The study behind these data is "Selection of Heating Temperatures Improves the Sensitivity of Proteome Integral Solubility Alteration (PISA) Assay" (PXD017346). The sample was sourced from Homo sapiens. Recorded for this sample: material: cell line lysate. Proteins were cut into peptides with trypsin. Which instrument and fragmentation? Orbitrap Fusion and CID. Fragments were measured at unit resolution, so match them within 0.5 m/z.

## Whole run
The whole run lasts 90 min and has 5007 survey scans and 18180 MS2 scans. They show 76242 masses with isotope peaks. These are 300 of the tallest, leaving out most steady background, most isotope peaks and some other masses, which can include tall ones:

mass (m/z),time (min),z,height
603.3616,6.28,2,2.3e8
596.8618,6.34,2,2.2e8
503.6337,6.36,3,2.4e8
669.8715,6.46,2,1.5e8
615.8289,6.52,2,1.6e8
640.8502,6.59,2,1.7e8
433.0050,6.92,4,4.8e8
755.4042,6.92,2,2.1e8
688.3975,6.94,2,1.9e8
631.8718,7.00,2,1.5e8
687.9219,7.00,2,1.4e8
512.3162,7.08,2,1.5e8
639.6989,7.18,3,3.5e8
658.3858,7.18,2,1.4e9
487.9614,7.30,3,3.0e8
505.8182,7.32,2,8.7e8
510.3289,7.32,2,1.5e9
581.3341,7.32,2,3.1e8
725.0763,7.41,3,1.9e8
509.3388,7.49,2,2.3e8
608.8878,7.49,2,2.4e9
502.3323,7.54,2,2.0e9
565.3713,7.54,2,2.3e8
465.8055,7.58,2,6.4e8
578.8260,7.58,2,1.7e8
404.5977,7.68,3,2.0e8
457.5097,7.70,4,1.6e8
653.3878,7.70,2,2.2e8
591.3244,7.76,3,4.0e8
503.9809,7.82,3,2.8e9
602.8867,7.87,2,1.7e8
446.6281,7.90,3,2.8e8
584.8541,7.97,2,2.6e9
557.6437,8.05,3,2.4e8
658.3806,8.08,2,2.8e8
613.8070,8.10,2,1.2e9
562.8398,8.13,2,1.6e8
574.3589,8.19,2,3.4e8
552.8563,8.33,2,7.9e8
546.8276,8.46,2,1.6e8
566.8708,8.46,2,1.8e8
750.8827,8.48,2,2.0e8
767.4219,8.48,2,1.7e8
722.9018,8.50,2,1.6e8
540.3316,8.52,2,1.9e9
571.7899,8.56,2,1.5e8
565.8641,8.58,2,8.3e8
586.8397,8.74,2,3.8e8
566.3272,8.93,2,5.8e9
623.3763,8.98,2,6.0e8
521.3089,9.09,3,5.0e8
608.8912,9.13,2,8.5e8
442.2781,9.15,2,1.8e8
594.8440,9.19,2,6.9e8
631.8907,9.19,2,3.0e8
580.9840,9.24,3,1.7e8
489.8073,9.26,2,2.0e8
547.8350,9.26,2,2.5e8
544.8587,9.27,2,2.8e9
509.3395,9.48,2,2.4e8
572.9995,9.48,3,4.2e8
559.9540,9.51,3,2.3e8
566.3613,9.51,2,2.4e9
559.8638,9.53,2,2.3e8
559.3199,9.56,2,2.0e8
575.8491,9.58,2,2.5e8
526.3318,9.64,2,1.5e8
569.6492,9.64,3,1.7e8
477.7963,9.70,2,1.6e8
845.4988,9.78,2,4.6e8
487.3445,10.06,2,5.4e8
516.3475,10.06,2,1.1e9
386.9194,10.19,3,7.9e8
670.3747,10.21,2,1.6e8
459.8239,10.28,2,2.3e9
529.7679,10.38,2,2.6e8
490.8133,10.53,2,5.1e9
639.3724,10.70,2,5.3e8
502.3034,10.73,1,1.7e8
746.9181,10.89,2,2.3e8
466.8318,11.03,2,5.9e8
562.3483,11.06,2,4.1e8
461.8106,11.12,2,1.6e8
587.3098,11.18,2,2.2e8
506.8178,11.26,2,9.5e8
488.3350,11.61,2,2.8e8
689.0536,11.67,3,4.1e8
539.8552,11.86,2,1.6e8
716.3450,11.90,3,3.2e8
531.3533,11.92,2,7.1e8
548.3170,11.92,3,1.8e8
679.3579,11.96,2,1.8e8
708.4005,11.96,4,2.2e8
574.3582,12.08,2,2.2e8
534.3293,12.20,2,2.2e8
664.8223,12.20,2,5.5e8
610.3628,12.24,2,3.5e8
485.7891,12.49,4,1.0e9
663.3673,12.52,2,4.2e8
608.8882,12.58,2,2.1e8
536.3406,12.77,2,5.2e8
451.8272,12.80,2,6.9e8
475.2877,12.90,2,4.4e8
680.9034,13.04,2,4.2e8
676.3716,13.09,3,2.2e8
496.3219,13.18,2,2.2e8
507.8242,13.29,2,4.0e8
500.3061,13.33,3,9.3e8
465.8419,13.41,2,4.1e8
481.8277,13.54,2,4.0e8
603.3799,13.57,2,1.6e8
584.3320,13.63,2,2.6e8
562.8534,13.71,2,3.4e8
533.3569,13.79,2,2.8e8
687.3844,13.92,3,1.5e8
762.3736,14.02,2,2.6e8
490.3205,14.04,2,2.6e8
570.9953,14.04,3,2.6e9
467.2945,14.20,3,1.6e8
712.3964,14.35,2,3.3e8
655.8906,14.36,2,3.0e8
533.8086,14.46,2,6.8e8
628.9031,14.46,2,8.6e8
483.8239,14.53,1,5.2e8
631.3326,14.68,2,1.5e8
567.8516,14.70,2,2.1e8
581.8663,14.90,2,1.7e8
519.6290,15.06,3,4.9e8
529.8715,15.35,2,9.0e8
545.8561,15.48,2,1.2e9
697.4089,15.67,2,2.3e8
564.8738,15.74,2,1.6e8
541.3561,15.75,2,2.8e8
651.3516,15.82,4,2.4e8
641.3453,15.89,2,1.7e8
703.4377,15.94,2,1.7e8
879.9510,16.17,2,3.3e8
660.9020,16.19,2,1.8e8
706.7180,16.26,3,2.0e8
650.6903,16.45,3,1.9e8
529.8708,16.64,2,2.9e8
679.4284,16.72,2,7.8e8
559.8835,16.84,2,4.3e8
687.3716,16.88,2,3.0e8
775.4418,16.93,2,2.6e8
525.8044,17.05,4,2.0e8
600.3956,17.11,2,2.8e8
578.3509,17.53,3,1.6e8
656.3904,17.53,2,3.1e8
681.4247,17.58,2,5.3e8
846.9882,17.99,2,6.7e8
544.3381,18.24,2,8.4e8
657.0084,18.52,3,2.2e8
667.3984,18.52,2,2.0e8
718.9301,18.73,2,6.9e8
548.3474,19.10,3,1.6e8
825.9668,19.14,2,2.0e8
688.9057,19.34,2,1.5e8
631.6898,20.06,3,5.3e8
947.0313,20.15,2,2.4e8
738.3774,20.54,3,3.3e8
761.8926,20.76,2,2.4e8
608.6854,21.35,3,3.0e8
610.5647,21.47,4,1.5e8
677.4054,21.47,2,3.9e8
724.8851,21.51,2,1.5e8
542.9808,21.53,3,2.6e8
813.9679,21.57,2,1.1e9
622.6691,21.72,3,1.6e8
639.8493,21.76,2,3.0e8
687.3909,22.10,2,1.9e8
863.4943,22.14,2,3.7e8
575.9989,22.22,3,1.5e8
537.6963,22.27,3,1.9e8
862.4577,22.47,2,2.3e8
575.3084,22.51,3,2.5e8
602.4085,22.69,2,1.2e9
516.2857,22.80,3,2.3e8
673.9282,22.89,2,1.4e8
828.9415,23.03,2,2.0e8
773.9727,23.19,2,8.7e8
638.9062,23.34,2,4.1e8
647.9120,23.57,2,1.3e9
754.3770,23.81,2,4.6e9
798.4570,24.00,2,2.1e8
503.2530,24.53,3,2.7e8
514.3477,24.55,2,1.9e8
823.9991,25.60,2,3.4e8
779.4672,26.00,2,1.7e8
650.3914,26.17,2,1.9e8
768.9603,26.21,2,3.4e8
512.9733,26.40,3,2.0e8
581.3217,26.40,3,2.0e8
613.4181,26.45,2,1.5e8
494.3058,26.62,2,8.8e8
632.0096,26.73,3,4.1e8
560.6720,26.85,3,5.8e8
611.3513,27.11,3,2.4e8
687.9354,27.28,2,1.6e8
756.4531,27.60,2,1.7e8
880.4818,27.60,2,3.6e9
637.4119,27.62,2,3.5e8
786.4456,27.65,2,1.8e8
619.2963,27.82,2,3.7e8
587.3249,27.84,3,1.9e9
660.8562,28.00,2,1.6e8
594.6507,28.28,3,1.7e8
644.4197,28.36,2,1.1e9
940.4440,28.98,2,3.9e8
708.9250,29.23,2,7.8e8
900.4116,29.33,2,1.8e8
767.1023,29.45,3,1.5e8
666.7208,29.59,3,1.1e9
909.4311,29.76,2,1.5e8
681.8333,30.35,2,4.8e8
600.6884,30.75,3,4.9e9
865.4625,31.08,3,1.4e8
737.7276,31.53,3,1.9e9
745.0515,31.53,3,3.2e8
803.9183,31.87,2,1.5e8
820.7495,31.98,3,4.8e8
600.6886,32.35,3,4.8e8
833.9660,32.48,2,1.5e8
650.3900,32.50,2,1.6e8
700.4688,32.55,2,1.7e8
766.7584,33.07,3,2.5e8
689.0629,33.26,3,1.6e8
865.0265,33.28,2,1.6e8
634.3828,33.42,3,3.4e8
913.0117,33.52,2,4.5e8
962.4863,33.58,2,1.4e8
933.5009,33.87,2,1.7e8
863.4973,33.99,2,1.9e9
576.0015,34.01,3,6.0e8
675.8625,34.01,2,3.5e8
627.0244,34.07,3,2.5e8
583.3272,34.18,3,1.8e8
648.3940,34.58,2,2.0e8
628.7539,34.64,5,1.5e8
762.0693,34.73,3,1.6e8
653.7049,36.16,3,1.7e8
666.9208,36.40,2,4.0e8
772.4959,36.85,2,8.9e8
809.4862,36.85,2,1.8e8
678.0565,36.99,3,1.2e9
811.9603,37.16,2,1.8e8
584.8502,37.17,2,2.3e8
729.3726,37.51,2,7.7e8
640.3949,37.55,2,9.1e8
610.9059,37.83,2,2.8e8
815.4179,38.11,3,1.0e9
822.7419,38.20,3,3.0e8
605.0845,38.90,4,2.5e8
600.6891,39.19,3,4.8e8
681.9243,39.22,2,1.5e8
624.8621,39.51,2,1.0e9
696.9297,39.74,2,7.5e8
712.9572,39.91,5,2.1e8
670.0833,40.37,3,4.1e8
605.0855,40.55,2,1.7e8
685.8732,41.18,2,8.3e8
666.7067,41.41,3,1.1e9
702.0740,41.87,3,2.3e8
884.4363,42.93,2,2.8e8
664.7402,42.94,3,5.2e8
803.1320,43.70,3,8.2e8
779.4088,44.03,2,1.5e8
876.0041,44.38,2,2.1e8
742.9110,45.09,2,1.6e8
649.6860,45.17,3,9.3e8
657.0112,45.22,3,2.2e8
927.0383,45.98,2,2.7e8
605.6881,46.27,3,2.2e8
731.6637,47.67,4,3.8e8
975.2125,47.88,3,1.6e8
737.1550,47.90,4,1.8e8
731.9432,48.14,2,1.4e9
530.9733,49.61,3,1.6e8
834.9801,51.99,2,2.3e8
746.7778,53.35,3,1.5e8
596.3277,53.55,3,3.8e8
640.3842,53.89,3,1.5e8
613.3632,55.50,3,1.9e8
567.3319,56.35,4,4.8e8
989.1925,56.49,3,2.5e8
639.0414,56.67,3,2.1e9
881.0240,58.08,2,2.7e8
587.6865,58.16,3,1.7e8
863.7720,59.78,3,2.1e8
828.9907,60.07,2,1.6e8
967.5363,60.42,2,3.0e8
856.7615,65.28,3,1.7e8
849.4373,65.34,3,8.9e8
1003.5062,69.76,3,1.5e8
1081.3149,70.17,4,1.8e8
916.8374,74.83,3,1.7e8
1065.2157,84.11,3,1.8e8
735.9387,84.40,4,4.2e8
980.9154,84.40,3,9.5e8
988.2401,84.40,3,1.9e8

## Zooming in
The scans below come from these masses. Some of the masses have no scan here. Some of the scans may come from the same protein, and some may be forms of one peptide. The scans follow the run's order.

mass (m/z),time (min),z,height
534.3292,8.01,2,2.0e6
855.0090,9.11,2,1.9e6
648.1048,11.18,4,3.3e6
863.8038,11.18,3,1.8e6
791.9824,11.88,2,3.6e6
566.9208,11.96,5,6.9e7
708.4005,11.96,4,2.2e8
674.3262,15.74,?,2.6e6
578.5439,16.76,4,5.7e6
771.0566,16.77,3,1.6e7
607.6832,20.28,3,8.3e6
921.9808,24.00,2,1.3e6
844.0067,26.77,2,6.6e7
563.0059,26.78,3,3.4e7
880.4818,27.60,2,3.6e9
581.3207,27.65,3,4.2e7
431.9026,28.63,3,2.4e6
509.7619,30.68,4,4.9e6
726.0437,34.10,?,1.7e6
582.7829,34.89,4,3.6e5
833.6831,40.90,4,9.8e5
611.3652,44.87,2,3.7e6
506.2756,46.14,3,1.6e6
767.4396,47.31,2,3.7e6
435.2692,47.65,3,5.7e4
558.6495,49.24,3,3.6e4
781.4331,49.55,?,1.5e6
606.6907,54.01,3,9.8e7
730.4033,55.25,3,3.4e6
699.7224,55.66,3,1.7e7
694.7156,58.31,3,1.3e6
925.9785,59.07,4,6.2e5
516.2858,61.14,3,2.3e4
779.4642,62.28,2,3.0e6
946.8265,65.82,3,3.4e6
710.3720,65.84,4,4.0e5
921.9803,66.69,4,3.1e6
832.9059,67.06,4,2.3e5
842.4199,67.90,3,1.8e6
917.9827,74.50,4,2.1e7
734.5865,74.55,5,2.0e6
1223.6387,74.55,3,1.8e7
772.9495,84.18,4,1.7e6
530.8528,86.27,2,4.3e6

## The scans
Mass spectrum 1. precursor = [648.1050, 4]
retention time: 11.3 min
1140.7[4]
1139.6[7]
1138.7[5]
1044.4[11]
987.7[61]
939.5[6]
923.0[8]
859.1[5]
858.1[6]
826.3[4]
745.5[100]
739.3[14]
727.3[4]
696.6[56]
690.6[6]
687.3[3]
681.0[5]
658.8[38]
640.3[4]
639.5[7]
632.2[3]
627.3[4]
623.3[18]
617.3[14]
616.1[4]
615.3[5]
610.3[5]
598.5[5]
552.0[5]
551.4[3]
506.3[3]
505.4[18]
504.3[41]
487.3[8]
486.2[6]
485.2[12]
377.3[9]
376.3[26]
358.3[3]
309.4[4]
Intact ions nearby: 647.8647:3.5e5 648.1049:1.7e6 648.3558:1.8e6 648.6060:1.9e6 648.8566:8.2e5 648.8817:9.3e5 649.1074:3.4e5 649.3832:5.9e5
Putative peptide: [TMT6plex]-GSLGSQGAK[TMT6plex]DEPEEELQK[TMT6plex]
Probability correct: 99%
Peak labels: 309.4: y3²⁺, 358.3: y1-H2O, 376.3: y1, 377.3: y1 iso1, 504.3: y2, 505.4: y2 iso1, 551.4: y7²⁺, 617.3: y3, 623.3: b9²⁺, 739.3: y16³⁺, 858.1: b13²⁺

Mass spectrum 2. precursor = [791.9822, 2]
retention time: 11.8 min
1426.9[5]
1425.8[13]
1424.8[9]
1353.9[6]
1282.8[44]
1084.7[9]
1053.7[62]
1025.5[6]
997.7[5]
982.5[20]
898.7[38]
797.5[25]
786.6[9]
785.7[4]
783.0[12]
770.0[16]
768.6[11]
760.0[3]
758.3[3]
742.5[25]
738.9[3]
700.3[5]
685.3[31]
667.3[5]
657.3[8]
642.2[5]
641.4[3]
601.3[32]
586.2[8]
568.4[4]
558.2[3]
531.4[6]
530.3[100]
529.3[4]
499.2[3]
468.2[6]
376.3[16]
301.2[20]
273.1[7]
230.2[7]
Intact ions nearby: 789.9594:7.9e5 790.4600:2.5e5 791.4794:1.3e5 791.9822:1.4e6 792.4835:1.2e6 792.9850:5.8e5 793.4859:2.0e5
Putative peptide: [TMT6plex]-APTSVTPVAPGK[TMT6plex]
Probability correct: 99%
Peak labels: 273.1: a1, 301.2: b1, 376.3: y1, 530.3: y3, 531.4: y3 iso1, 558.2: a4, 568.4: b4-H2O, 586.2: b4, 601.3: y4, 642.2: y11²⁺, 657.3: a5, 667.3: b5-H2O, 685.3: b5, 700.3: y5, 768.6: b6-H2O, 783.0: precursor-H2O²⁺, 786.6: b6, 797.5: y6, 898.7: y7, 982.5: b8, 997.7: y8, 1025.5: a9, 1053.7: b9, 1084.7: y9, 1282.8: y11

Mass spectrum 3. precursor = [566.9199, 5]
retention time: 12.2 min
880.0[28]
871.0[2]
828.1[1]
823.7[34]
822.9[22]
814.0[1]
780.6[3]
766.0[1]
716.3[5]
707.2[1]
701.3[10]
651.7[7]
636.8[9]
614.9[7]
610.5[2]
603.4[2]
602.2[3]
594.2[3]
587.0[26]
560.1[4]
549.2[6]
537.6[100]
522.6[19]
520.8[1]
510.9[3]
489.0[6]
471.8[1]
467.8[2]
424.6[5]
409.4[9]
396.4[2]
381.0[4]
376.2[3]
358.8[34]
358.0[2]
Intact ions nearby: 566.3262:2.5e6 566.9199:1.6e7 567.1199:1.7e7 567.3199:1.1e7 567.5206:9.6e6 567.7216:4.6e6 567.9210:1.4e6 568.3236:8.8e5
Putative peptide: [TMT6plex]-ETK[TMT6plex]PEPMEEDLPENK[TMT6plex]K[TMT6plex]
Probability correct: 99%
Peak labels: 376.2: y1, 409.4: b3²⁺, 489.0: y4²⁺, 522.6: b5²⁺, 537.6: y5²⁺, 636.8: b7²⁺, 701.3: b8²⁺, 780.6: y9²⁺, 822.9: b10²⁺

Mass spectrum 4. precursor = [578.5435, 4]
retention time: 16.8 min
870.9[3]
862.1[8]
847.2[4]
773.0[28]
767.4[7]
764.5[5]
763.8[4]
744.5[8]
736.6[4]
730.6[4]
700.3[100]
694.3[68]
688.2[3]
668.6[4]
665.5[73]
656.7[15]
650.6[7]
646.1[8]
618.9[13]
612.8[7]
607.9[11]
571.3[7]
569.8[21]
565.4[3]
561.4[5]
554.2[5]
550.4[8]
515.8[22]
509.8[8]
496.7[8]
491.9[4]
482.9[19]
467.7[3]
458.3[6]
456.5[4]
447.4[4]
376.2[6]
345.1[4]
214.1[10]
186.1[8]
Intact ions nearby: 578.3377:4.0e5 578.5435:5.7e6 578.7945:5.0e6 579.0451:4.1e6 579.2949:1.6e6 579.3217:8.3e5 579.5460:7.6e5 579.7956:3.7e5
Putative peptide: NVMLLPVGSADDGAHSQNEK[TMT6plex]
Probability correct: 99%
Peak labels: 186.1: a2, 214.1: b2, 345.1: b3, 376.2: y1, 458.3: b4, 482.9: b10-H2O²⁺, 491.9: b10²⁺, 515.8: y13³⁺, 550.4: y8²⁺, 554.2: b5-NH3, 571.3: b5, 607.9: y9²⁺, 618.9: y16³⁺, 665.5: y10²⁺, 694.3: y18-H2O³⁺ or y18-NH3³⁺, 700.3: y18³⁺ or y11²⁺, 744.5: y12²⁺, 767.4: b7, 773.0: y13²⁺, 862.1: y15-H2O²⁺, 870.9: y15²⁺

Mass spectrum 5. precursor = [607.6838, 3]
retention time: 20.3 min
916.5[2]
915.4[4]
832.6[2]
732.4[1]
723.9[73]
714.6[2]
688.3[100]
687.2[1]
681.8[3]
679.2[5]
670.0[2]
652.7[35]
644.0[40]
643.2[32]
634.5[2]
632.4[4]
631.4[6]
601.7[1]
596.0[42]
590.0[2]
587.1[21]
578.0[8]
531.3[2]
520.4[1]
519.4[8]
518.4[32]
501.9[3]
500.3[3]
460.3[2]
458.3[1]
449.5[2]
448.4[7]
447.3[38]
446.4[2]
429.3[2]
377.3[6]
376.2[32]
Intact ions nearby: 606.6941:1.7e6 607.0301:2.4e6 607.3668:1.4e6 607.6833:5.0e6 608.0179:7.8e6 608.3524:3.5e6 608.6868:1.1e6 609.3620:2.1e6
Putative peptide: [TMT6plex]-LDSSPSVSSTLAAK[TMT6plex]
Probability correct: 99%
Peak labels: 376.2: y1, 377.3: y1 iso1, 429.3: y2-H2O, 447.3: y2, 448.4: y2 iso1, 458.3: b2, 500.3: y3-H2O, 501.9: b8²⁺, 518.4: y3, 519.4: y3 iso1, 587.1: b10-H2O²⁺ or y10-NH3²⁺, 596.0: b10²⁺, 631.4: y4, 632.4: b4, 643.2: b11-H2O²⁺, 652.7: b11²⁺, 688.3: b12²⁺, 723.9: b13²⁺, 915.4: b7, 916.5: b7 iso1

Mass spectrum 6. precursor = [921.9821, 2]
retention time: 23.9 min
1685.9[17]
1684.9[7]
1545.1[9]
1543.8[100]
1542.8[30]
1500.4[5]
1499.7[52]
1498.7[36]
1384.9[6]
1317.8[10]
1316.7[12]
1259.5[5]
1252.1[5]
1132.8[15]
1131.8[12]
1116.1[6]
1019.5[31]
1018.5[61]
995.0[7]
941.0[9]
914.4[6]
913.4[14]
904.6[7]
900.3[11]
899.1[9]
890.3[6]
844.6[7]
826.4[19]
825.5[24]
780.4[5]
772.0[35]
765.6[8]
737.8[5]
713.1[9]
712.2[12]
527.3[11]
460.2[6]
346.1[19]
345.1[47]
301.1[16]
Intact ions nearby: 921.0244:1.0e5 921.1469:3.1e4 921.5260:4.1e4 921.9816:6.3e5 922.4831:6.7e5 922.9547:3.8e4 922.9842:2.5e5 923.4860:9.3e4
Putative peptide: [TMT6plex]-APEGQLPAFNEDGLR
Probability correct: 99%
Peak labels: 301.1: b1, 345.1: y3, 460.2: y4, 527.3: b3, 712.2: b5, 772.0: y14²⁺, 825.5: b6, 904.6: b7-H2O, 1018.5: y9, 1019.5: y9 iso1, 1131.8: y10, 1259.5: y11, 1316.7: y12, 1317.8: y12 iso1, 1498.7: b12, 1542.8: y14

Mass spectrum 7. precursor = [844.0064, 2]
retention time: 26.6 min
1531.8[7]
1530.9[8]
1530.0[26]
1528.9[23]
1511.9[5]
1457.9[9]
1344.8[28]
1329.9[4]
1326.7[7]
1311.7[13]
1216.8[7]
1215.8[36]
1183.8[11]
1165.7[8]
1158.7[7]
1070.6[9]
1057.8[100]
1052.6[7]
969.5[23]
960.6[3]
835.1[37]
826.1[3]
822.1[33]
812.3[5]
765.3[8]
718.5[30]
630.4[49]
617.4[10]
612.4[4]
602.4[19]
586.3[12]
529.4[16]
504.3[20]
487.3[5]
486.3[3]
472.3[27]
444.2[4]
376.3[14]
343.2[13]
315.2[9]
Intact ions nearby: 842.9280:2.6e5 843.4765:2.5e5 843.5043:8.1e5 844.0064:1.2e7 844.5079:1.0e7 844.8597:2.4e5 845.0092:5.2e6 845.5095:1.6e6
Putative peptide: [TMT6plex]-IEGTPLETIQK[TMT6plex]
Probability correct: 99%
Peak labels: 315.2: a1, 343.2: b1, 376.3: y1, 444.2: a2, 472.3: b2, 486.3: y2-H2O, 487.3: y2-NH3, 504.3: y2, 529.4: b3, 602.4: a4, 612.4: b4-H2O, 617.4: y3, 630.4: b4, 718.5: y4, 835.1: precursor-H2O²⁺, 960.6: y6, 969.5: b7, 1052.6: b8-H2O, 1057.8: y7, 1070.6: b8, 1158.7: y8, 1165.7: b9-H2O, 1183.8: b9, 1215.8: y9, 1216.8: y9 iso1, 1311.7: b10, 1326.7: y10-H2O, 1344.8: y10

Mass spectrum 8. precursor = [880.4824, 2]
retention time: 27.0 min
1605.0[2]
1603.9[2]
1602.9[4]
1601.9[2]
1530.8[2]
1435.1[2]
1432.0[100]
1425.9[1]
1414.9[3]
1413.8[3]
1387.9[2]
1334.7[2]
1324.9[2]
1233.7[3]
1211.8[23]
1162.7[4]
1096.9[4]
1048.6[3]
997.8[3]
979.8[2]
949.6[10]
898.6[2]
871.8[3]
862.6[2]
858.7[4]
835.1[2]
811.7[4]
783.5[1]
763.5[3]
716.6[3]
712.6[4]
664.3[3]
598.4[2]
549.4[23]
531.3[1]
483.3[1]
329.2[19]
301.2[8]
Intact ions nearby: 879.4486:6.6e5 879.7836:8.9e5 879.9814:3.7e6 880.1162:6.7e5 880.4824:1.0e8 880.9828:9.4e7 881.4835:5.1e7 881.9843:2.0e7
Putative peptide: [TMT6plex]-VPTANVSVVDLTC[Carbamidomethyl]R
Probability correct: 99%
Peak labels: 301.2: a1, 329.2: b1, 549.4: y4, 664.3: y5, 712.6: b5, 716.6: y13²⁺, 763.5: y6, 811.7: b6, 862.6: y7, 871.8: precursor-H2O²⁺, 898.6: b7, 949.6: y8, 979.8: b8-H2O, 997.8: b8, 1048.6: y9, 1096.9: b9, 1162.7: y10, 1211.8: b10, 1233.7: y11, 1324.9: b11, 1413.8: y13-H2O, 1425.9: b12, 1432.0: y13

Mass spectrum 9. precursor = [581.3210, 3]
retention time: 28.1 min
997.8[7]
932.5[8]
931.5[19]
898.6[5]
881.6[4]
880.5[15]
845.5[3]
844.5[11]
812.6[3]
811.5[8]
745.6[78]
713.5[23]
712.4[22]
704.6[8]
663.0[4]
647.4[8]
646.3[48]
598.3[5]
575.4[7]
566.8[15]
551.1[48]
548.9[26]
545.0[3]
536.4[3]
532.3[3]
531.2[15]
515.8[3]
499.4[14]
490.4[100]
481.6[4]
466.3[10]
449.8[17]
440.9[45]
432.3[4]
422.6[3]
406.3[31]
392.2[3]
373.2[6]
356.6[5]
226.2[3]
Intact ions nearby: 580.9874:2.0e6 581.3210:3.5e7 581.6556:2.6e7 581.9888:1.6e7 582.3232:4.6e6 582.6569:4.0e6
Against scan 8, the neutral mass is about 18.01 Da lighter. Shared peaks include that scan's b5, b6 and b7. Moved by the same mass: scan 8's y4 to 531.2, y5 to 646.3, y6 to 745.6, y7 to 844.5, y8 to 931.5.
Putative peptide: [TMT6plex]-VPTANVSVVDLT[Dehydrated]C[Carbamidomethyl]R
Probability correct: 75%
Close rivals: [TMT6plex]-VPTANVSVVD[Dehydrated]LTC[Carbamidomethyl]R, 10%
Same sequence; the site is what is uncertain.
Peak labels, taking the likeliest candidate: 373.2: y6²⁺, 406.3: b6²⁺, 422.6: y7²⁺, 440.9: b7-H2O²⁺, 449.8: b7²⁺, 466.3: y8²⁺, 490.4: b8-H2O²⁺, 499.4: b8²⁺ or a3, 515.8: y9²⁺, 531.2: y4, 532.3: y4 iso1, 548.9: b9²⁺, 575.4: precursor-H2O³⁺, 598.3: b4, 646.3: y5, 647.4: y5 iso1, 663.0: b11²⁺, 704.6: b12²⁺, 712.4: b5, 745.6: y6, 811.5: b6, 812.6: b6 iso1, 844.5: y7, 845.5: y7 iso1, 880.5: b7-H2O, 881.6: b7-H2O iso1, 898.6: b7, 931.5: y8, 932.5: y8 iso1

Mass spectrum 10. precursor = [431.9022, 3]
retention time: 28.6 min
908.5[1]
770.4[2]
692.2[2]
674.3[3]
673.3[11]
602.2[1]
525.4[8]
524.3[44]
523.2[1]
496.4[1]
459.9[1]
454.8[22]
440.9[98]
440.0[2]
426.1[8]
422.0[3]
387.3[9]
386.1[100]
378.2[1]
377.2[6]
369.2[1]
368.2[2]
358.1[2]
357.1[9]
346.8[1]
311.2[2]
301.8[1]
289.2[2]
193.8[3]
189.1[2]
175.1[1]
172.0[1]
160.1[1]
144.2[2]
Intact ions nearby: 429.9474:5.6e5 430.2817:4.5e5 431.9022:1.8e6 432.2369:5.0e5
Putative peptide: [TMT6plex]-FFPAS[Dehydrated]FPNR
Probability correct: 90%
Peak labels: 189.1: b1²⁺, 193.8: y3²⁺, 311.2: b3²⁺, 377.2: b1, 378.2: b1 iso1, 386.1: y3, 426.1: precursor-H2O³⁺, 454.8: b6²⁺, 524.3: b2, 525.4: b2 iso1, 602.2: y5, 673.3: y6, 692.2: b4, 908.5: b6

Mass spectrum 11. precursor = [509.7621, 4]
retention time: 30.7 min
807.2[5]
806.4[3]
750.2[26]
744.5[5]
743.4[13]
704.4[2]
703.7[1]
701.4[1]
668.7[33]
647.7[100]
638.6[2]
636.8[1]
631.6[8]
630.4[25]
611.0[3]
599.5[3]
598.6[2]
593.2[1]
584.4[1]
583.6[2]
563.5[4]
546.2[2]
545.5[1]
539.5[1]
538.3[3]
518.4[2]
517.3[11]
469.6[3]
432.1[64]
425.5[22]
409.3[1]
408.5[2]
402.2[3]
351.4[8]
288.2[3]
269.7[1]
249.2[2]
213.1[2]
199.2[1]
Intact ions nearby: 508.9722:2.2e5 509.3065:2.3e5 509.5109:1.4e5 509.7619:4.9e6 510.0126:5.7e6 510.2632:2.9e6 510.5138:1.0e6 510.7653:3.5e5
Putative peptide: [TMT6plex]-GDDLLPAGTEDYIHIR plus a sodium ion in place of a proton (+21.982 Da), site not determined
Probability correct: 90%
Peak labels: 213.1: y3²⁺, 288.2: y2, 351.4: y5²⁺, 402.2: b2, 432.1: y11³⁺, 469.6: y12³⁺, 517.3: b3, 518.4: b3 iso1, 538.3: y4, 563.5: y9²⁺, 611.0: b10²⁺, 630.4: b4, 647.7: y11²⁺, 668.7: b11²⁺, 743.4: b5, 744.5: b5 iso1, 750.2: b12²⁺, 806.4: b13²⁺

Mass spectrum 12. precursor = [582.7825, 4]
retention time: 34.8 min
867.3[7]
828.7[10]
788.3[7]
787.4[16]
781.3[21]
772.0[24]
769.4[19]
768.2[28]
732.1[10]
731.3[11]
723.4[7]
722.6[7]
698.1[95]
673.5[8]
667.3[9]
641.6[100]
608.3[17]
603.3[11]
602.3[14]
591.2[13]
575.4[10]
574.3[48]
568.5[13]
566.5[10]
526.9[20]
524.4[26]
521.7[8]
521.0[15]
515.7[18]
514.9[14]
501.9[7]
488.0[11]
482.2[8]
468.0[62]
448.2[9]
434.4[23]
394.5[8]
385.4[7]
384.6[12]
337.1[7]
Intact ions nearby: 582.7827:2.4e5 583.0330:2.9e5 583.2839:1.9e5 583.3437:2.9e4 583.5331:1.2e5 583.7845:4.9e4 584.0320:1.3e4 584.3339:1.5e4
Putative peptide: [TMT6plex]-GALMANFLTQGQVC[Carbamidomethyl]C[Carbamidomethyl]N[Deamidated]GTR
Probability correct: 90%
Peak labels: 434.4: y7²⁺, 448.2: y4, 468.0: b7²⁺, 526.9: y9²⁺, 591.2: y5-NH3 or y10²⁺, 602.3: b4, 608.3: y5, 641.6: y11²⁺, 667.3: b11²⁺, 673.5: b5, 698.1: y12²⁺, 722.6: b12-H2O²⁺, 731.3: b12²⁺, 768.2: y6, 781.3: b13²⁺, 787.4: b6, 788.3: b6 iso1, 828.7: y14²⁺, 867.3: y7

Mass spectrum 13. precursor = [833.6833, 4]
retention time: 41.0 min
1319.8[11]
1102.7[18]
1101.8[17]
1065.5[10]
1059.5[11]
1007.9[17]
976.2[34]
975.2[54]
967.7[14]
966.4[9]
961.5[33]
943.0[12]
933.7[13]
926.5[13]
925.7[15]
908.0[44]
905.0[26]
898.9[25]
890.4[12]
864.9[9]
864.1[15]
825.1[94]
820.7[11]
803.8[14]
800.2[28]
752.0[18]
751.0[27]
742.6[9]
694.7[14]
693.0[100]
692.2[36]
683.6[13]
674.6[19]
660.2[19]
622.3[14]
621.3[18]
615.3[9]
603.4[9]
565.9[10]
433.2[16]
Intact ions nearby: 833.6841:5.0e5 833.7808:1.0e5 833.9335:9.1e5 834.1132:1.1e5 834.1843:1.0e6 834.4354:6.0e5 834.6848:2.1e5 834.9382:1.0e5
Putative peptide: [TMT6plex]-GQDGLQN[Deamidated]DFLSISEDVPRPPDTVSTGK[TMT6plex]
Probability correct: 45%
Close rivals: [TMT6plex]-GQDGLQ[Deamidated]NDFLSISEDVPRPPDTVSTGK[TMT6plex], 10%; [TMT6plex]-GQ[Deamidated]DGLQNDFLSISEDVPRPPDTVSTGK[TMT6plex], 10%
Same sequence; the site is what is uncertain.
Peak labels, taking the likeliest candidate: 433.2: y2, 565.9: y9²⁺, 603.4: y4-H2O or b9²⁺, 621.3: y4, 803.8: b13²⁺, 864.1: y14²⁺, 908.0: y15²⁺, 925.7: b15²⁺, 975.2: b16²⁺, 1007.9: y17²⁺, 1101.8: b18²⁺

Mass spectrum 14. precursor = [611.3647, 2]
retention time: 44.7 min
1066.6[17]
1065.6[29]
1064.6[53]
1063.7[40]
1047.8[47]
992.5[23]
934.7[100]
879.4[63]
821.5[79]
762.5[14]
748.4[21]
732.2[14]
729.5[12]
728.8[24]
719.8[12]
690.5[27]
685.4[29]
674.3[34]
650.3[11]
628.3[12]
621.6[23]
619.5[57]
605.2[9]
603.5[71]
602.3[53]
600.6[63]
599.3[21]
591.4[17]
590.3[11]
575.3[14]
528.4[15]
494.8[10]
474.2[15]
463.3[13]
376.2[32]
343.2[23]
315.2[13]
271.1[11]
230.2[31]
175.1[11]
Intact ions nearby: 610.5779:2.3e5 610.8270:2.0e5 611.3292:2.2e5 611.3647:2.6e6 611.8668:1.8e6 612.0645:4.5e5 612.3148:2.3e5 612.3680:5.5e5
Putative peptide: [TMT6plex]-LMEAFILR
Probability correct: 99%
Peak labels: 175.1: y1, 271.1: y2-NH3, 315.2: a1, 343.2: b1, 474.2: b2, 575.3: a3, 602.3: precursor-H2O²⁺, 603.5: b3, 619.5: y5, 674.3: b4, 748.4: y6, 821.5: b5, 879.4: y7, 934.7: b6, 1047.8: b7

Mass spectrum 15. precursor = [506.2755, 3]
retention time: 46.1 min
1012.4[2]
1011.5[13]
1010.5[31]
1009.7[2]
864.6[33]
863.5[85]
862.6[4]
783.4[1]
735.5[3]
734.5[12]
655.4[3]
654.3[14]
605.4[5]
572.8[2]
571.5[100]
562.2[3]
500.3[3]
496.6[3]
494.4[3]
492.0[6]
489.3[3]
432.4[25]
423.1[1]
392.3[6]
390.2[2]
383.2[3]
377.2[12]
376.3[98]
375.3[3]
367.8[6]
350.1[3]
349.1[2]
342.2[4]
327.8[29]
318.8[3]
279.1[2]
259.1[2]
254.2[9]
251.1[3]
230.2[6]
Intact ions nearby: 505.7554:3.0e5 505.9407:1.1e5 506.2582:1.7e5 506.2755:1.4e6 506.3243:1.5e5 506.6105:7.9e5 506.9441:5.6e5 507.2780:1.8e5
Putative peptide: [TMT6plex]-LDFEEFMK[TMT6plex]
Probability correct: 99%
Peak labels: 254.2: y2²⁺, 327.8: y3²⁺, 367.8: b4²⁺, 376.3: y1, 377.2: y1 iso1, 383.2: y4-H2O²⁺, 392.3: y4²⁺, 432.4: b5²⁺, 489.3: y2-H2O, 500.3: precursor-H2O³⁺, 571.5: b7²⁺, 605.4: b3, 654.3: y3, 655.4: y3 iso1, 734.5: b4, 735.5: b4 iso1, 783.4: y4, 863.5: b5, 864.6: b5 iso1, 1010.5: b6, 1011.5: b6 iso1

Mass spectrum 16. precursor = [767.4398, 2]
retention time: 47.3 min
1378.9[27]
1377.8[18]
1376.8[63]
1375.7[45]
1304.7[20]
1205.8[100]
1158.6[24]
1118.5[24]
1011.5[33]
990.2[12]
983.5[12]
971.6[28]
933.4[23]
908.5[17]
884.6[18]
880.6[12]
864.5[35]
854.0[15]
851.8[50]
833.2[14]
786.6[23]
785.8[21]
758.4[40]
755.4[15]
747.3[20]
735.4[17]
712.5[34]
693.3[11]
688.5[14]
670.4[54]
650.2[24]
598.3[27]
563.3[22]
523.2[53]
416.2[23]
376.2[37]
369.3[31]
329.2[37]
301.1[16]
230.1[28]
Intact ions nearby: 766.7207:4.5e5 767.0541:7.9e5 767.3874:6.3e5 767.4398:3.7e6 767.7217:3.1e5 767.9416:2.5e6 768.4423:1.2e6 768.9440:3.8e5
Putative peptide: [TMT6plex]-VSFSDVFFK[TMT6plex]
Probability correct: 99%
Peak labels: 301.1: a1, 329.2: b1, 376.2: y1, 416.2: b2, 523.2: y2, 563.3: b3, 650.2: b4, 670.4: y3, 747.3: b5-H2O, 758.4: precursor-H2O²⁺, 864.5: b6, 884.6: y5, 971.6: y6, 983.5: a7, 1011.5: b7, 1118.5: y7, 1158.6: b8, 1205.8: y8

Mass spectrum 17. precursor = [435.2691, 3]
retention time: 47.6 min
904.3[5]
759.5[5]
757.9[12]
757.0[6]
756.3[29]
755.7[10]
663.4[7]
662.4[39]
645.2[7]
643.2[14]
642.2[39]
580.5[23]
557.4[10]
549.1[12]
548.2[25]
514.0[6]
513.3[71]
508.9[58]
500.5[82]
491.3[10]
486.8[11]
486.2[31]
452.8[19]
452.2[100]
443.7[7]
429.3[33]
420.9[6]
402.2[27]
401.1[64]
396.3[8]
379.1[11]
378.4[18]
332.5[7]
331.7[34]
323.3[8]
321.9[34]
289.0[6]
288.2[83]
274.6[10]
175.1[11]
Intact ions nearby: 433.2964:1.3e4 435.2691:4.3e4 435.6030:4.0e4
Putative peptide: [TMT6plex]-IGLENFLLR
Probability correct: 99%
Peak labels: 175.1: y1, 274.6: y4²⁺, 288.2: y2, 321.9: b4²⁺, 331.7: y5²⁺, 378.4: b5²⁺, 396.3: y6²⁺, 401.1: y3, 429.3: precursor-H2O³⁺, 452.2: b6²⁺, 452.8: y7²⁺, 508.9: b7²⁺, 513.3: b3, 548.2: y4, 642.2: b4, 643.2: b4 iso1, 662.4: y5, 663.4: y5 iso1, 756.3: b5, 904.3: y7

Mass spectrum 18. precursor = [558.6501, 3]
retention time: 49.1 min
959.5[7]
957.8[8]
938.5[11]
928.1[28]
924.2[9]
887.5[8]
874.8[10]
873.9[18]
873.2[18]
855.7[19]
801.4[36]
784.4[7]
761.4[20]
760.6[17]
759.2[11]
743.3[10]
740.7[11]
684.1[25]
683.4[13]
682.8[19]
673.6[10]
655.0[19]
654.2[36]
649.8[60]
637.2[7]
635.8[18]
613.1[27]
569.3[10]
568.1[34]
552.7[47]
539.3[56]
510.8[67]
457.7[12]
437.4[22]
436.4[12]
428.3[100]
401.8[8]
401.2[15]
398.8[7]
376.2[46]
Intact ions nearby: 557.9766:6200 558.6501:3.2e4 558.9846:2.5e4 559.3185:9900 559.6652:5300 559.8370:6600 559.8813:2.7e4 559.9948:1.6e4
Putative peptide: [TMT6plex]-GLC[Carbamidomethyl]LSLFDYK[TMT6plex]
Probability correct: 99%
Peak labels: 376.2: y1, 401.2: y4²⁺, 428.3: b6-H2O²⁺, 437.4: b6²⁺, 457.7: y5²⁺, 510.8: b7²⁺, 539.3: y2, 552.7: precursor-H2O³⁺, 568.1: b8²⁺, 637.2: y3-NH3, 649.8: b9²⁺, 654.2: y3, 784.4: y4-NH3, 801.4: y4

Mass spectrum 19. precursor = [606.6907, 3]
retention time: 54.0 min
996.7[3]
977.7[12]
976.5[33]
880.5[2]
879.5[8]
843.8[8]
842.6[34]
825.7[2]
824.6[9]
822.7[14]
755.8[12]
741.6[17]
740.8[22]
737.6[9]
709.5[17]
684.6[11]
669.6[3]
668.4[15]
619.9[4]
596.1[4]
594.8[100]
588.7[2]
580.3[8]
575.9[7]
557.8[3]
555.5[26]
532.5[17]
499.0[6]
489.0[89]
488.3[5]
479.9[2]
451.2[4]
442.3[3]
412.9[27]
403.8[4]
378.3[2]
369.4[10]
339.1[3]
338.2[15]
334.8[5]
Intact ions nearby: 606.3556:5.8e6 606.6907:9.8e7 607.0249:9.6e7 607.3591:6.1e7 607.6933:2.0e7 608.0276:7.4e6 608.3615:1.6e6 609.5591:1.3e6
Putative peptide: [TMT6plex]-VLLLSSPGLEELYR
Probability correct: 99%
Peak labels: 338.2: y2, 442.3: b2, 451.2: y3, 479.9: y8-H2O²⁺, 489.0: y8²⁺, 499.0: b8²⁺, 532.5: y9²⁺, 555.5: b3 or b9²⁺, 575.9: y10²⁺, 580.3: y4, 619.9: b10²⁺, 668.4: b4, 669.6: b4 iso1, 684.6: b11²⁺, 709.5: y5, 737.6: b5-H2O, 740.8: b12²⁺, 755.8: b5, 822.7: b13²⁺ or y6, 824.6: b6-H2O, 825.7: b6-H2O iso1, 842.6: b6, 879.5: y7, 880.5: y7 iso1, 976.5: y8, 977.7: y8 iso1, 996.7: b8

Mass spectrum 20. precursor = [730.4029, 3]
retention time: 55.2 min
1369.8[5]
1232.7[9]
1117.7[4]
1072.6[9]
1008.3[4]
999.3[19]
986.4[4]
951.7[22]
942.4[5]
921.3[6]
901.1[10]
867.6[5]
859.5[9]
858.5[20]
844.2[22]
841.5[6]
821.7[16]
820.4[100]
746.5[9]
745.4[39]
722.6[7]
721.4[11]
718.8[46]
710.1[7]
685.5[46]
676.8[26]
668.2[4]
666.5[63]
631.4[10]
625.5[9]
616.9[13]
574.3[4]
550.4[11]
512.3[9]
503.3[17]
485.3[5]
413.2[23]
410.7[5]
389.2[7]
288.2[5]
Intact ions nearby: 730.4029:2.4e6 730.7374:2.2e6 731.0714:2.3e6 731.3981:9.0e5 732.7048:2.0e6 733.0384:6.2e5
Putative peptide: [TMT6plex]-AC[Carbamidomethyl]LFVPSIDVLNQNTLR
Probability correct: 99%
Peak labels: 288.2: y2, 389.2: y3, 410.7: b5²⁺, 485.3: y4-H2O, 503.3: y4, 550.4: b8-H2O²⁺, 574.3: b3, 616.9: b9²⁺, 631.4: y5, 666.5: b10²⁺, 676.8: y12-NH3²⁺ or y12-H2O²⁺, 685.5: y12²⁺, 721.4: b4, 745.4: y6, 746.5: y6 iso1, 820.4: b5, 841.5: y7-NH3, 844.2: b13²⁺, 858.5: y7, 859.5: y7 iso1, 901.1: b14²⁺, 942.4: b15-H2O²⁺, 951.7: b15²⁺, 986.4: b7-H2O, 1008.3: b16²⁺, 1072.6: y9, 1117.7: b8, 1232.7: b9, 1369.8: y12

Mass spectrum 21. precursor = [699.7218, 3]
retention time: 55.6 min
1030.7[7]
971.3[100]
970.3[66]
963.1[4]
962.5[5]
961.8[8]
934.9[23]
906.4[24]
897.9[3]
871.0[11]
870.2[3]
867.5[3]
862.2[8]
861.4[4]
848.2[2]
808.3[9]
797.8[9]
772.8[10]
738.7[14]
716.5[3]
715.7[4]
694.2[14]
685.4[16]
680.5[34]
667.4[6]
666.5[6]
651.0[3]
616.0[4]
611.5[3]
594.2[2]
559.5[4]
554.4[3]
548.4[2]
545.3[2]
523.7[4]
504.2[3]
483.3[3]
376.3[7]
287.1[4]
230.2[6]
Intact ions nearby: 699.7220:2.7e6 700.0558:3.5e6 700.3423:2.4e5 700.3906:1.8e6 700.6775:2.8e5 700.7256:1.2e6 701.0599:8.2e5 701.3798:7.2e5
Putative peptide: [TMT6plex]-GPVAGWINALEAYQK[TMT6plex] with a sodium ion in place of a proton (+21.982 Da) (unlocalised)
Probability correct: 90%
Peak labels: 287.1: b1, 376.3: y1, 483.3: b3, 548.4: b9²⁺, 554.4: b4, 611.5: b5, 651.0: y9²⁺, 680.5: b11²⁺, 738.7: y4, 772.8: y11²⁺, 797.8: b13²⁺, 808.3: y12²⁺, 861.4: b14²⁺, 906.4: y14²⁺

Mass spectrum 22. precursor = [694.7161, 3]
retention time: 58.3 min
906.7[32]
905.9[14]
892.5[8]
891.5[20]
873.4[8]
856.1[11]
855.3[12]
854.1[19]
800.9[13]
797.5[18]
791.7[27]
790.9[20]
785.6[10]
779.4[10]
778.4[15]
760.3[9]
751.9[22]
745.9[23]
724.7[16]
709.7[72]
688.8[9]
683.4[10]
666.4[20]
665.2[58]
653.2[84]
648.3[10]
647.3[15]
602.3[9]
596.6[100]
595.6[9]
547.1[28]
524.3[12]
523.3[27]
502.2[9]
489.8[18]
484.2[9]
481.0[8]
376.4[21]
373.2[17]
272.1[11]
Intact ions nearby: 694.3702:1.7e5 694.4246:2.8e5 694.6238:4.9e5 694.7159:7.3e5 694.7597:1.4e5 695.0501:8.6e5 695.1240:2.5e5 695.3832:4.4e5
Putative peptide: [TMT6plex]-IYEETLNVLLYETPR
Probability correct: 99%
Peak labels: 272.1: y2, 373.2: y3, 484.2: y4-H2O, 502.2: y4, 547.1: b7²⁺, 596.6: b8²⁺, 647.3: y5-H2O, 653.2: b9²⁺, 665.2: y5, 688.8: precursor-H2O³⁺, 709.7: b10²⁺, 724.7: y12²⁺, 760.3: y6-H2O, 778.4: y6, 790.9: b11²⁺, 873.4: y7-H2O, 891.5: y7, 892.5: y7 iso1, 905.9: b13²⁺

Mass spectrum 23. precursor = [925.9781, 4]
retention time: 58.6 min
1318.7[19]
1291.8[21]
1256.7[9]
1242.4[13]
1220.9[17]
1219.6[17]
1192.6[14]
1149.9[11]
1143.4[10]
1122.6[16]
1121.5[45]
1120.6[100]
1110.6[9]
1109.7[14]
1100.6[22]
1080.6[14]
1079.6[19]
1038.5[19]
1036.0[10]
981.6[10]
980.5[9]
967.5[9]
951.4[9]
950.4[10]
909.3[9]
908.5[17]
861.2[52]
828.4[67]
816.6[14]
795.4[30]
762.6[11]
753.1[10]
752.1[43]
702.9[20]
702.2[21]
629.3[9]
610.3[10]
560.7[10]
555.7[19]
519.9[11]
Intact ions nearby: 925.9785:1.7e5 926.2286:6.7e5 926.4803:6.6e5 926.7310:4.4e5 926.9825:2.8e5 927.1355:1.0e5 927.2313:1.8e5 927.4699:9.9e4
Putative peptide: [TMT6plex]-ALQDPNVAAFM[Oxidation]VEPIQGEAGVVVPDPGYLM[Oxidation]GVR
Probability correct: 85%
Peak labels: 610.3: y11²⁺, 752.1: b12²⁺, 908.5: y8, 909.3: y8 iso1, 967.5: b7, 1036.0: y20²⁺, 1038.5: b8, 1109.7: b9, 1110.6: b9 iso1, 1120.6: y10, 1121.5: y10 iso1, 1149.9: y22²⁺, 1219.6: y11, 1256.7: b10, 1318.7: y12

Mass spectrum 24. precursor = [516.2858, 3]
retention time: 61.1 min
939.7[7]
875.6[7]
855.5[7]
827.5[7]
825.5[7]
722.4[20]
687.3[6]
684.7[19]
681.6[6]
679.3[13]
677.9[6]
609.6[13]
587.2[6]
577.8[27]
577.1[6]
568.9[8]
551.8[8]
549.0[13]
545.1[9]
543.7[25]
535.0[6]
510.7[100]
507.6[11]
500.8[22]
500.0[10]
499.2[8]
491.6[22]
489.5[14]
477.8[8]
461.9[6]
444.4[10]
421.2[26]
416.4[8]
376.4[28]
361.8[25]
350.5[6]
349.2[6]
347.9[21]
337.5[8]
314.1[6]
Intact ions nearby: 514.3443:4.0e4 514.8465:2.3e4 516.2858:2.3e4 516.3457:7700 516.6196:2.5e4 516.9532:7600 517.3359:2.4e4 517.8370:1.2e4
Putative peptide: no reliable match

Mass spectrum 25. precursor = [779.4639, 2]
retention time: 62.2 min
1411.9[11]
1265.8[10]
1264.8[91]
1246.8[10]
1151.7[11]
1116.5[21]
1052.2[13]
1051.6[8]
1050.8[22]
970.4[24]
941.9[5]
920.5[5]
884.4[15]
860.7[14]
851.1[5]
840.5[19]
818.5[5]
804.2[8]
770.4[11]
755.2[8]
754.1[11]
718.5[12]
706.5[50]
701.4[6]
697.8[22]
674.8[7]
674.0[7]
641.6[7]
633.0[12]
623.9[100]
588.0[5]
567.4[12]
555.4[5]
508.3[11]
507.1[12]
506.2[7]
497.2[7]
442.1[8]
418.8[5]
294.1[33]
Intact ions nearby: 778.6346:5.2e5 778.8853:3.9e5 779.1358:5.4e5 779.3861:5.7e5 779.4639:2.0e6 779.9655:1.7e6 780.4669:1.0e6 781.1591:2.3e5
Putative peptide: [TMT6plex]-LVINGNPITIFQ
Probability correct: 99%
Peak labels: 294.1: y2, 508.3: y4, 555.4: b3, 641.6: a4, 701.4: y6-NH3, 718.5: y6, 770.4: precursor-H2O²⁺, 840.5: b6, 920.5: b7-NH3, 1050.8: b8, 1051.6: b8 iso1, 1116.5: y10, 1151.7: b9, 1246.8: b10-H2O, 1264.8: b10, 1265.8: b10 iso1, 1411.9: b11

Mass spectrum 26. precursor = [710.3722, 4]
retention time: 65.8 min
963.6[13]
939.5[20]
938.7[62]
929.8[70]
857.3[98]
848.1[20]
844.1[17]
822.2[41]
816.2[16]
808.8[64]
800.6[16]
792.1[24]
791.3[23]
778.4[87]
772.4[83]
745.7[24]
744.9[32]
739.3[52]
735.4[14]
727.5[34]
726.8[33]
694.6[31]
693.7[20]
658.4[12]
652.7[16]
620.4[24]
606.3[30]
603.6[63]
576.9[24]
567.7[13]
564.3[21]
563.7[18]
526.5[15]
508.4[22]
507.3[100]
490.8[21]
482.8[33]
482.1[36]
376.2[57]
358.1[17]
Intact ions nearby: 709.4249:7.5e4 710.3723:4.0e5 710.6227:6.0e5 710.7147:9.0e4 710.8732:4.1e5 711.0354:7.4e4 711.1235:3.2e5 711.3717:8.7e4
Putative peptide: [TMT6plex]-FISGSMAGATAQTFIYPMEVMK[TMT6plex]
Probability correct: 99%
Peak labels: 358.1: y1-H2O, 376.2: y1, 507.3: y2, 508.4: y2 iso1, 563.7: y7²⁺, 606.3: y3, 620.4: y8²⁺, 726.8: b13²⁺, 735.4: y4, 791.3: b14-H2O²⁺, 800.6: b14²⁺, 808.8: y11²⁺, 844.1: y12²⁺, 848.1: b15-H2O²⁺, 857.3: b15²⁺, 929.8: y14²⁺ or b16-H2O²⁺, 938.7: b16²⁺, 963.6: y6

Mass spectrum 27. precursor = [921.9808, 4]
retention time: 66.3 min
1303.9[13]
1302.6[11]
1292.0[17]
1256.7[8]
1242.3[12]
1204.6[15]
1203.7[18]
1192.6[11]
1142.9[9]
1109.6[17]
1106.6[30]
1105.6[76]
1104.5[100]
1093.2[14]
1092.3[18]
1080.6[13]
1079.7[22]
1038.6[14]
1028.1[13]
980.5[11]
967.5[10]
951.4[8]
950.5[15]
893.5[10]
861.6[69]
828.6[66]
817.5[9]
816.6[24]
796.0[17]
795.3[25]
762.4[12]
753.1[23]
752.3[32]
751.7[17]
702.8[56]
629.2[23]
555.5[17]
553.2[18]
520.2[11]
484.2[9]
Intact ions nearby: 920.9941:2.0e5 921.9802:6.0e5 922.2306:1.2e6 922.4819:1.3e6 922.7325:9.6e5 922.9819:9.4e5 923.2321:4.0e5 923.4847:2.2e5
Compared with scan 23, the neutral mass is about 15.99 Da lighter. Shared peaks include scan 23's b7, b8, b9 and b10. Moved by the same mass: scan 23's y10 to 1104.5, y11 to 1203.7, y12 to 1302.6.
Putative peptide: [TMT6plex]-ALQDPNVAAFM[Oxidation]VEPIQGEAGVVVPDPGYLMGVR
Probability correct: 90%
Peak labels: 555.5: b9²⁺, 795.3: y7, 816.6: b13²⁺, 950.5: b7-NH3, 951.4: b7-NH3 iso1, 967.5: b7, 1038.6: b8, 1092.3: y21²⁺, 1104.5: y10, 1105.6: y10 iso1, 1109.6: b9, 1142.9: b20²⁺, 1203.7: y11, 1204.6: y11 iso1, 1256.7: b10, 1302.6: y12

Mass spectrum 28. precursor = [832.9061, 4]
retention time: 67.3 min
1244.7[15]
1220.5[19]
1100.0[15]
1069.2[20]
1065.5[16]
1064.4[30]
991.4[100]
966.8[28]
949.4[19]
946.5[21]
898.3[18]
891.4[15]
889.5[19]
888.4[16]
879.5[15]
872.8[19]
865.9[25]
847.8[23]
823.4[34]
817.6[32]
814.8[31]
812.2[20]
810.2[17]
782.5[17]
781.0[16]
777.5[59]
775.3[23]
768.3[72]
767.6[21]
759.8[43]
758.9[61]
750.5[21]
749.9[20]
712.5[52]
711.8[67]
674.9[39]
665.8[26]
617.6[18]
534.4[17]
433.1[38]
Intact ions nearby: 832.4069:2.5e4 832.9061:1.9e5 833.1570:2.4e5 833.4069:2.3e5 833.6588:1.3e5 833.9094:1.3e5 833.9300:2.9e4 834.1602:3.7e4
Putative peptide: [TMT6plex]-DEMGLSSDPNFMLQWNPFVDGANTGK[TMT6plex]
Probability correct: 90%
Peak labels: 433.1: y2, 534.4: y3, 674.9: y11²⁺, 775.3: b5, 777.5: b12²⁺, 879.5: y14-H2O²⁺, 888.4: y14²⁺, 891.4: y7, 898.3: b14²⁺, 949.4: b7, 991.4: b15²⁺, 1064.4: b8, 1065.5: b8 iso1

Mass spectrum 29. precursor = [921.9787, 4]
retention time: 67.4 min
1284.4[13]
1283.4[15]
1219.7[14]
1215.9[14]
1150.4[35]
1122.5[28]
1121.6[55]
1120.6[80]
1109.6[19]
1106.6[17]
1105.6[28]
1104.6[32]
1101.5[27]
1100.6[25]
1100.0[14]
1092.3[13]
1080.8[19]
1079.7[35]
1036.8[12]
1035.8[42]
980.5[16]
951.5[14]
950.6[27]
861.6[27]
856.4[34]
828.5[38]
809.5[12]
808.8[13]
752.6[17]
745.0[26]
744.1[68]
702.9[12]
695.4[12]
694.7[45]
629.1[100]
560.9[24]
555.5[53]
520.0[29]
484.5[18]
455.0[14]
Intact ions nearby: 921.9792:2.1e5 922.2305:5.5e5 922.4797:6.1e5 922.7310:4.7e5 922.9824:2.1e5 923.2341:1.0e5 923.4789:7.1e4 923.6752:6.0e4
Against scan 23, the neutral mass is about 16.00 Da lighter. Shared peaks include that scan's b9, y10, y11 and y20²⁺. Moved by the same mass, divided by the ion's charge: scan 23's b12²⁺ to 744.1.
Putative peptide: [TMT6plex]-ALQDPNVAAFMVEPIQGEAGVVVPDPGYLM[Oxidation]GVR
Probability correct: 60%
Peak labels: 455.0: y8²⁺, 484.5: b7²⁺, 520.0: b8²⁺, 555.5: b9²⁺, 560.9: y10²⁺, 744.1: b12²⁺, 1035.8: y20²⁺, 1100.0: y21²⁺, 1109.6: b9, 1120.6: y10, 1121.6: y10 iso1, 1219.7: y11, 1283.4: b23²⁺

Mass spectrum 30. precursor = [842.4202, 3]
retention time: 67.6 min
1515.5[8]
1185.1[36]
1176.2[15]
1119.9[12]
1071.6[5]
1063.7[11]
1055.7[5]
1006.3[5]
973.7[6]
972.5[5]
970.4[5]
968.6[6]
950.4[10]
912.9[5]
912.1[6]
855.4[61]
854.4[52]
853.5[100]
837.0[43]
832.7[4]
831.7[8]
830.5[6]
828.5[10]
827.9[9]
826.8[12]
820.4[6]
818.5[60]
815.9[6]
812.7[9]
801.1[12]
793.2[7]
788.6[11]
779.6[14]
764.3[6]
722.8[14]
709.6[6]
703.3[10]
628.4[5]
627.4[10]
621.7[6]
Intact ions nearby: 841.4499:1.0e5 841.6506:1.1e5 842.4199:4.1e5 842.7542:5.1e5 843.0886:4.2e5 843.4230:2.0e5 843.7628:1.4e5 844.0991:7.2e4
Putative peptide: [TMT6plex]-GEASEDLC[Carbamidomethyl]EMALDPELLLLR and a sodium ion in place of a proton (+21.982 Da), position not fixed by the fragments
Probability correct: 40%
Peak labels: 627.4: y5, 628.4: y5 iso1, 703.3: b5, 722.8: b11²⁺, 779.6: b12²⁺, 818.5: b6, 837.0: b13²⁺, 853.5: y7, 912.1: y15²⁺, 968.6: y8, 1006.3: b16²⁺, 1055.7: y18²⁺, 1119.9: y19²⁺ or b18²⁺, 1176.2: b19²⁺

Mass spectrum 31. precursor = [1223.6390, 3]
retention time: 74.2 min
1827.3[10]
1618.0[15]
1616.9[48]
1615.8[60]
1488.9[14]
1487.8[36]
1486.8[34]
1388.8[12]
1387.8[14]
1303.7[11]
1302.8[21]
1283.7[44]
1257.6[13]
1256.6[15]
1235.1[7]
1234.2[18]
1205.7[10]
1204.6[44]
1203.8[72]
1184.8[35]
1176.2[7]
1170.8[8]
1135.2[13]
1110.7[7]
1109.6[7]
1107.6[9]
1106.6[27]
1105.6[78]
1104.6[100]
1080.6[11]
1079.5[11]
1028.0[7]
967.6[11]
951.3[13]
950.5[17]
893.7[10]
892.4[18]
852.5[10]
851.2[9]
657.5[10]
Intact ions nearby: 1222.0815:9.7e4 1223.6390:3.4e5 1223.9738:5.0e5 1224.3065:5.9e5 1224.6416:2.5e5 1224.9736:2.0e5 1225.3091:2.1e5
Compared with scan 27, this peptide measures about 16.00 Da lighter. Shared peaks include that scan's b7, b9, b10, y10, y11 and y12.
Putative peptide: [TMT6plex]-ALQDPNVAAFMVEPIQGEAGVVVPDPGYLMGVR
Probability correct: 90%
Peak labels: 657.5: b4, 892.4: y8, 950.5: b7-NH3, 967.6: b7, 1028.0: y20²⁺, 1104.6: y10, 1105.6: y10 iso1, 1109.6: b9, 1203.8: y11, 1204.6: y11 iso1, 1256.6: b10, 1257.6: b10 iso1, 1302.8: y12, 1303.7: y12 iso1, 1387.8: b11, 1388.8: b11 iso1, 1486.8: b12, 1487.8: b12 iso1, 1615.8: b13, 1616.9: b13 iso1

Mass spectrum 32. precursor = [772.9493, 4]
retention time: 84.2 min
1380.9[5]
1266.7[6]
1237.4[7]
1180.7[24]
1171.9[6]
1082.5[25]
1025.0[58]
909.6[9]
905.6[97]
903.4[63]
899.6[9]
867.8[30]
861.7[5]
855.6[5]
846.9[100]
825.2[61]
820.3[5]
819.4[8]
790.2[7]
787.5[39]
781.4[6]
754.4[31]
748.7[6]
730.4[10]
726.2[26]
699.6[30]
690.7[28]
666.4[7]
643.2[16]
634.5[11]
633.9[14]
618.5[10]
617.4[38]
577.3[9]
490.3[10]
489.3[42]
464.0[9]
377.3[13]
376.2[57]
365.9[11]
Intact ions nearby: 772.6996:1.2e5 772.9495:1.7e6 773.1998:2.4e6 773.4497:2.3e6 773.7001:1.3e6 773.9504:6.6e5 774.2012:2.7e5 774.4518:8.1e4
Putative peptide: [TMT6plex]-FYTENGVLLLAQLLNEDPVLQLK[TMT6plex]
Probability correct: 99%
Peak labels: 365.9: y4²⁺, 376.2: y1, 464.0: y6²⁺, 489.3: y2, 490.3: y2 iso1, 617.4: y3, 618.5: y3 iso1, 633.9: b9²⁺ or y9-H2O²⁺, 699.6: y10²⁺, 726.2: b11²⁺, 730.4: y4, 790.2: b12²⁺, 846.9: b13²⁺, 855.6: y13²⁺, 903.4: b14²⁺, 909.6: y6-NH3, 1025.0: y16²⁺ or b16²⁺, 1082.5: b17²⁺, 1380.9: y10-NH3

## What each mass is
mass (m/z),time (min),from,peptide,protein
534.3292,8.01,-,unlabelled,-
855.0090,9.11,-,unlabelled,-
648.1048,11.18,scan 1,[TMT6plex]-GSLGSQGAK[TMT6plex]DEPEEELQK[TMT6plex],TCOF1
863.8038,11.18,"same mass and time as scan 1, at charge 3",[TMT6plex]-GSLGSQGAK[TMT6plex]DEPEEELQK[TMT6plex],TCOF1
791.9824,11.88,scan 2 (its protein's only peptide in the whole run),[TMT6plex]-APTSVTPVAPGK[TMT6plex],DCP1B (rests on one peptide)
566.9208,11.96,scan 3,[TMT6plex]-ETK[TMT6plex]PEPMEEDLPENK[TMT6plex]K[TMT6plex],STIP1
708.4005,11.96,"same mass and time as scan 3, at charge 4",[TMT6plex]-ETK[TMT6plex]PEPMEEDLPENK[TMT6plex]K[TMT6plex],STIP1
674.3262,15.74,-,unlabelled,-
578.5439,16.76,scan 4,NVMLLPVGSADDGAHSQNEK[TMT6plex],CNDP2
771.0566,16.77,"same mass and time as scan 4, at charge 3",NVMLLPVGSADDGAHSQNEK[TMT6plex],CNDP2
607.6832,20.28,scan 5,[TMT6plex]-LDSSPSVSSTLAAK[TMT6plex],TCOF1
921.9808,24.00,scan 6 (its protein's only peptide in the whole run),[TMT6plex]-APEGQLPAFNEDGLR,GINS1 (rests on one peptide)
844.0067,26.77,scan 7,[TMT6plex]-IEGTPLETIQK[TMT6plex],NDUFB3
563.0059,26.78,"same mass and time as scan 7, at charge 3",[TMT6plex]-IEGTPLETIQK[TMT6plex],NDUFB3
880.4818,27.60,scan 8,[TMT6plex]-VPTANVSVVDLTC[Carbamidomethyl]R,GAPDH
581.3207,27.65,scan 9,[TMT6plex]-VPTANVSVVDLT[Dehydrated]C[Carbamidomethyl]R (site uncertain),GAPDH
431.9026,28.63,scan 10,[TMT6plex]-FFPAS[Dehydrated]FPNR,HM13
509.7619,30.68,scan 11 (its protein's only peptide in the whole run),"[TMT6plex]-GDDLLPAGTEDYIHIR and a sodium ion in place of a proton (+21.982 Da), position not fixed by the fragments",EIF1B (or a close relative) (rests on one peptide)
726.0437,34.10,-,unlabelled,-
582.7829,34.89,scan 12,[TMT6plex]-GALMANFLTQGQVC[Carbamidomethyl]C[Carbamidomethyl]N[Deamidated]GTR,ALDH9A1
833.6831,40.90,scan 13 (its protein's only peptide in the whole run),[TMT6plex]-GQDGLQN[Deamidated]DFLSISEDVPRPPDTVSTGK[TMT6plex] (only a guess),"PUS7, if the peptide is right (rests on one peptide)"
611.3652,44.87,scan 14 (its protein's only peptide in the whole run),[TMT6plex]-LMEAFILR,CTU2 (rests on one peptide)
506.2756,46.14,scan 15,[TMT6plex]-LDFEEFMK[TMT6plex],SLC25A24
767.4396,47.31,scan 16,[TMT6plex]-VSFSDVFFK[TMT6plex],NDUFB3
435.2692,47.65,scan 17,[TMT6plex]-IGLENFLLR,SNX4
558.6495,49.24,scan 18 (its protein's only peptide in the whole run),[TMT6plex]-GLC[Carbamidomethyl]LSLFDYK[TMT6plex],P2RX5 (rests on one peptide)
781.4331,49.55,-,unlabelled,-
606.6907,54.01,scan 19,[TMT6plex]-VLLLSSPGLEELYR,CCAR2
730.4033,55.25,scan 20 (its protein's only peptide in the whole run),[TMT6plex]-AC[Carbamidomethyl]LFVPSIDVLNQNTLR,EXT2 (rests on one peptide)
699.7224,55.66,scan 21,[TMT6plex]-GPVAGWINALEAYQK[TMT6plex] with a sodium ion in place of a proton (+21.982 Da) (unlocalised),CNDP2
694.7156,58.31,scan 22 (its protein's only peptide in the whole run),[TMT6plex]-IYEETLNVLLYETPR,TNFAIP1 (rests on one peptide)
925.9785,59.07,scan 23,[TMT6plex]-ALQDPNVAAFM[Oxidation]VEPIQGEAGVVVPDPGYLM[Oxidation]GVR,OAT
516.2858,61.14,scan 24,unlabelled,-
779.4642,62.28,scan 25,[TMT6plex]-LVINGNPITIFQ,GAPDH
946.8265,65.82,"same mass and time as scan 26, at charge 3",[TMT6plex]-FISGSMAGATAQTFIYPMEVMK[TMT6plex],SLC25A24
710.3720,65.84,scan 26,[TMT6plex]-FISGSMAGATAQTFIYPMEVMK[TMT6plex],SLC25A24
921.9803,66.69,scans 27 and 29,[TMT6plex]-ALQDPNVAAFM[Oxidation]VEPIQGEAGVVVPDPGYLMGVR,OAT
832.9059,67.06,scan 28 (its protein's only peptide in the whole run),[TMT6plex]-DEMGLSSDPNFMLQWNPFVDGANTGK[TMT6plex],MAP4K5 (rests on one peptide)
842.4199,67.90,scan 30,[TMT6plex]-GEASEDLC[Carbamidomethyl]EMALDPELLLLR with a sodium ion in place of a proton (+21.982 Da); the site is not settled (only a guess),"CCAR2, if the peptide is right"
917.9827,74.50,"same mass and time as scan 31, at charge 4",[TMT6plex]-ALQDPNVAAFMVEPIQGEAGVVVPDPGYLMGVR,OAT
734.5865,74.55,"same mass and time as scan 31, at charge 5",[TMT6plex]-ALQDPNVAAFMVEPIQGEAGVVVPDPGYLMGVR,OAT
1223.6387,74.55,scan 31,[TMT6plex]-ALQDPNVAAFMVEPIQGEAGVVVPDPGYLMGVR,OAT
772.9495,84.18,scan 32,[TMT6plex]-FYTENGVLLLAQLLNEDPVLQLK[TMT6plex],RAB3GAP2
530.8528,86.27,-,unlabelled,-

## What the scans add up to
- Scans 1 and 5: 2 peptides of Treacle protein (TCOF1, Q13428). These scans cover residues 1225-1238 and 1406-1423 of its 1488 residues.
- Scans 4 and 21: 2 peptides of Cytosolic non-specific dipeptidase (CNDP2, Q96KP4). These scans cover residues 135-149 and 431-450 of its 475 residues.
- Scans 7 and 16: 2 peptides of NADH dehydrogenase [ubiquinone] 1 beta subcomplex subunit 3 (NDUFB3, O43676). These scans cover residues 24-34 and 61-69 of its 98 residues.
- Scans 8, 9 and 25: 2 peptides of Glyceraldehyde-3-phosphate dehydrogenase (GAPDH, P04406). These scans cover residues 67-78 and 235-248 of its 335 residues.
- Scans 15 and 26: 2 peptides of Mitochondrial adenyl nucleotide antiporter SLC25A24 (SLC25A24, Q6NUK1). These scans cover residues 75-82 and 292-313 of its 477 residues.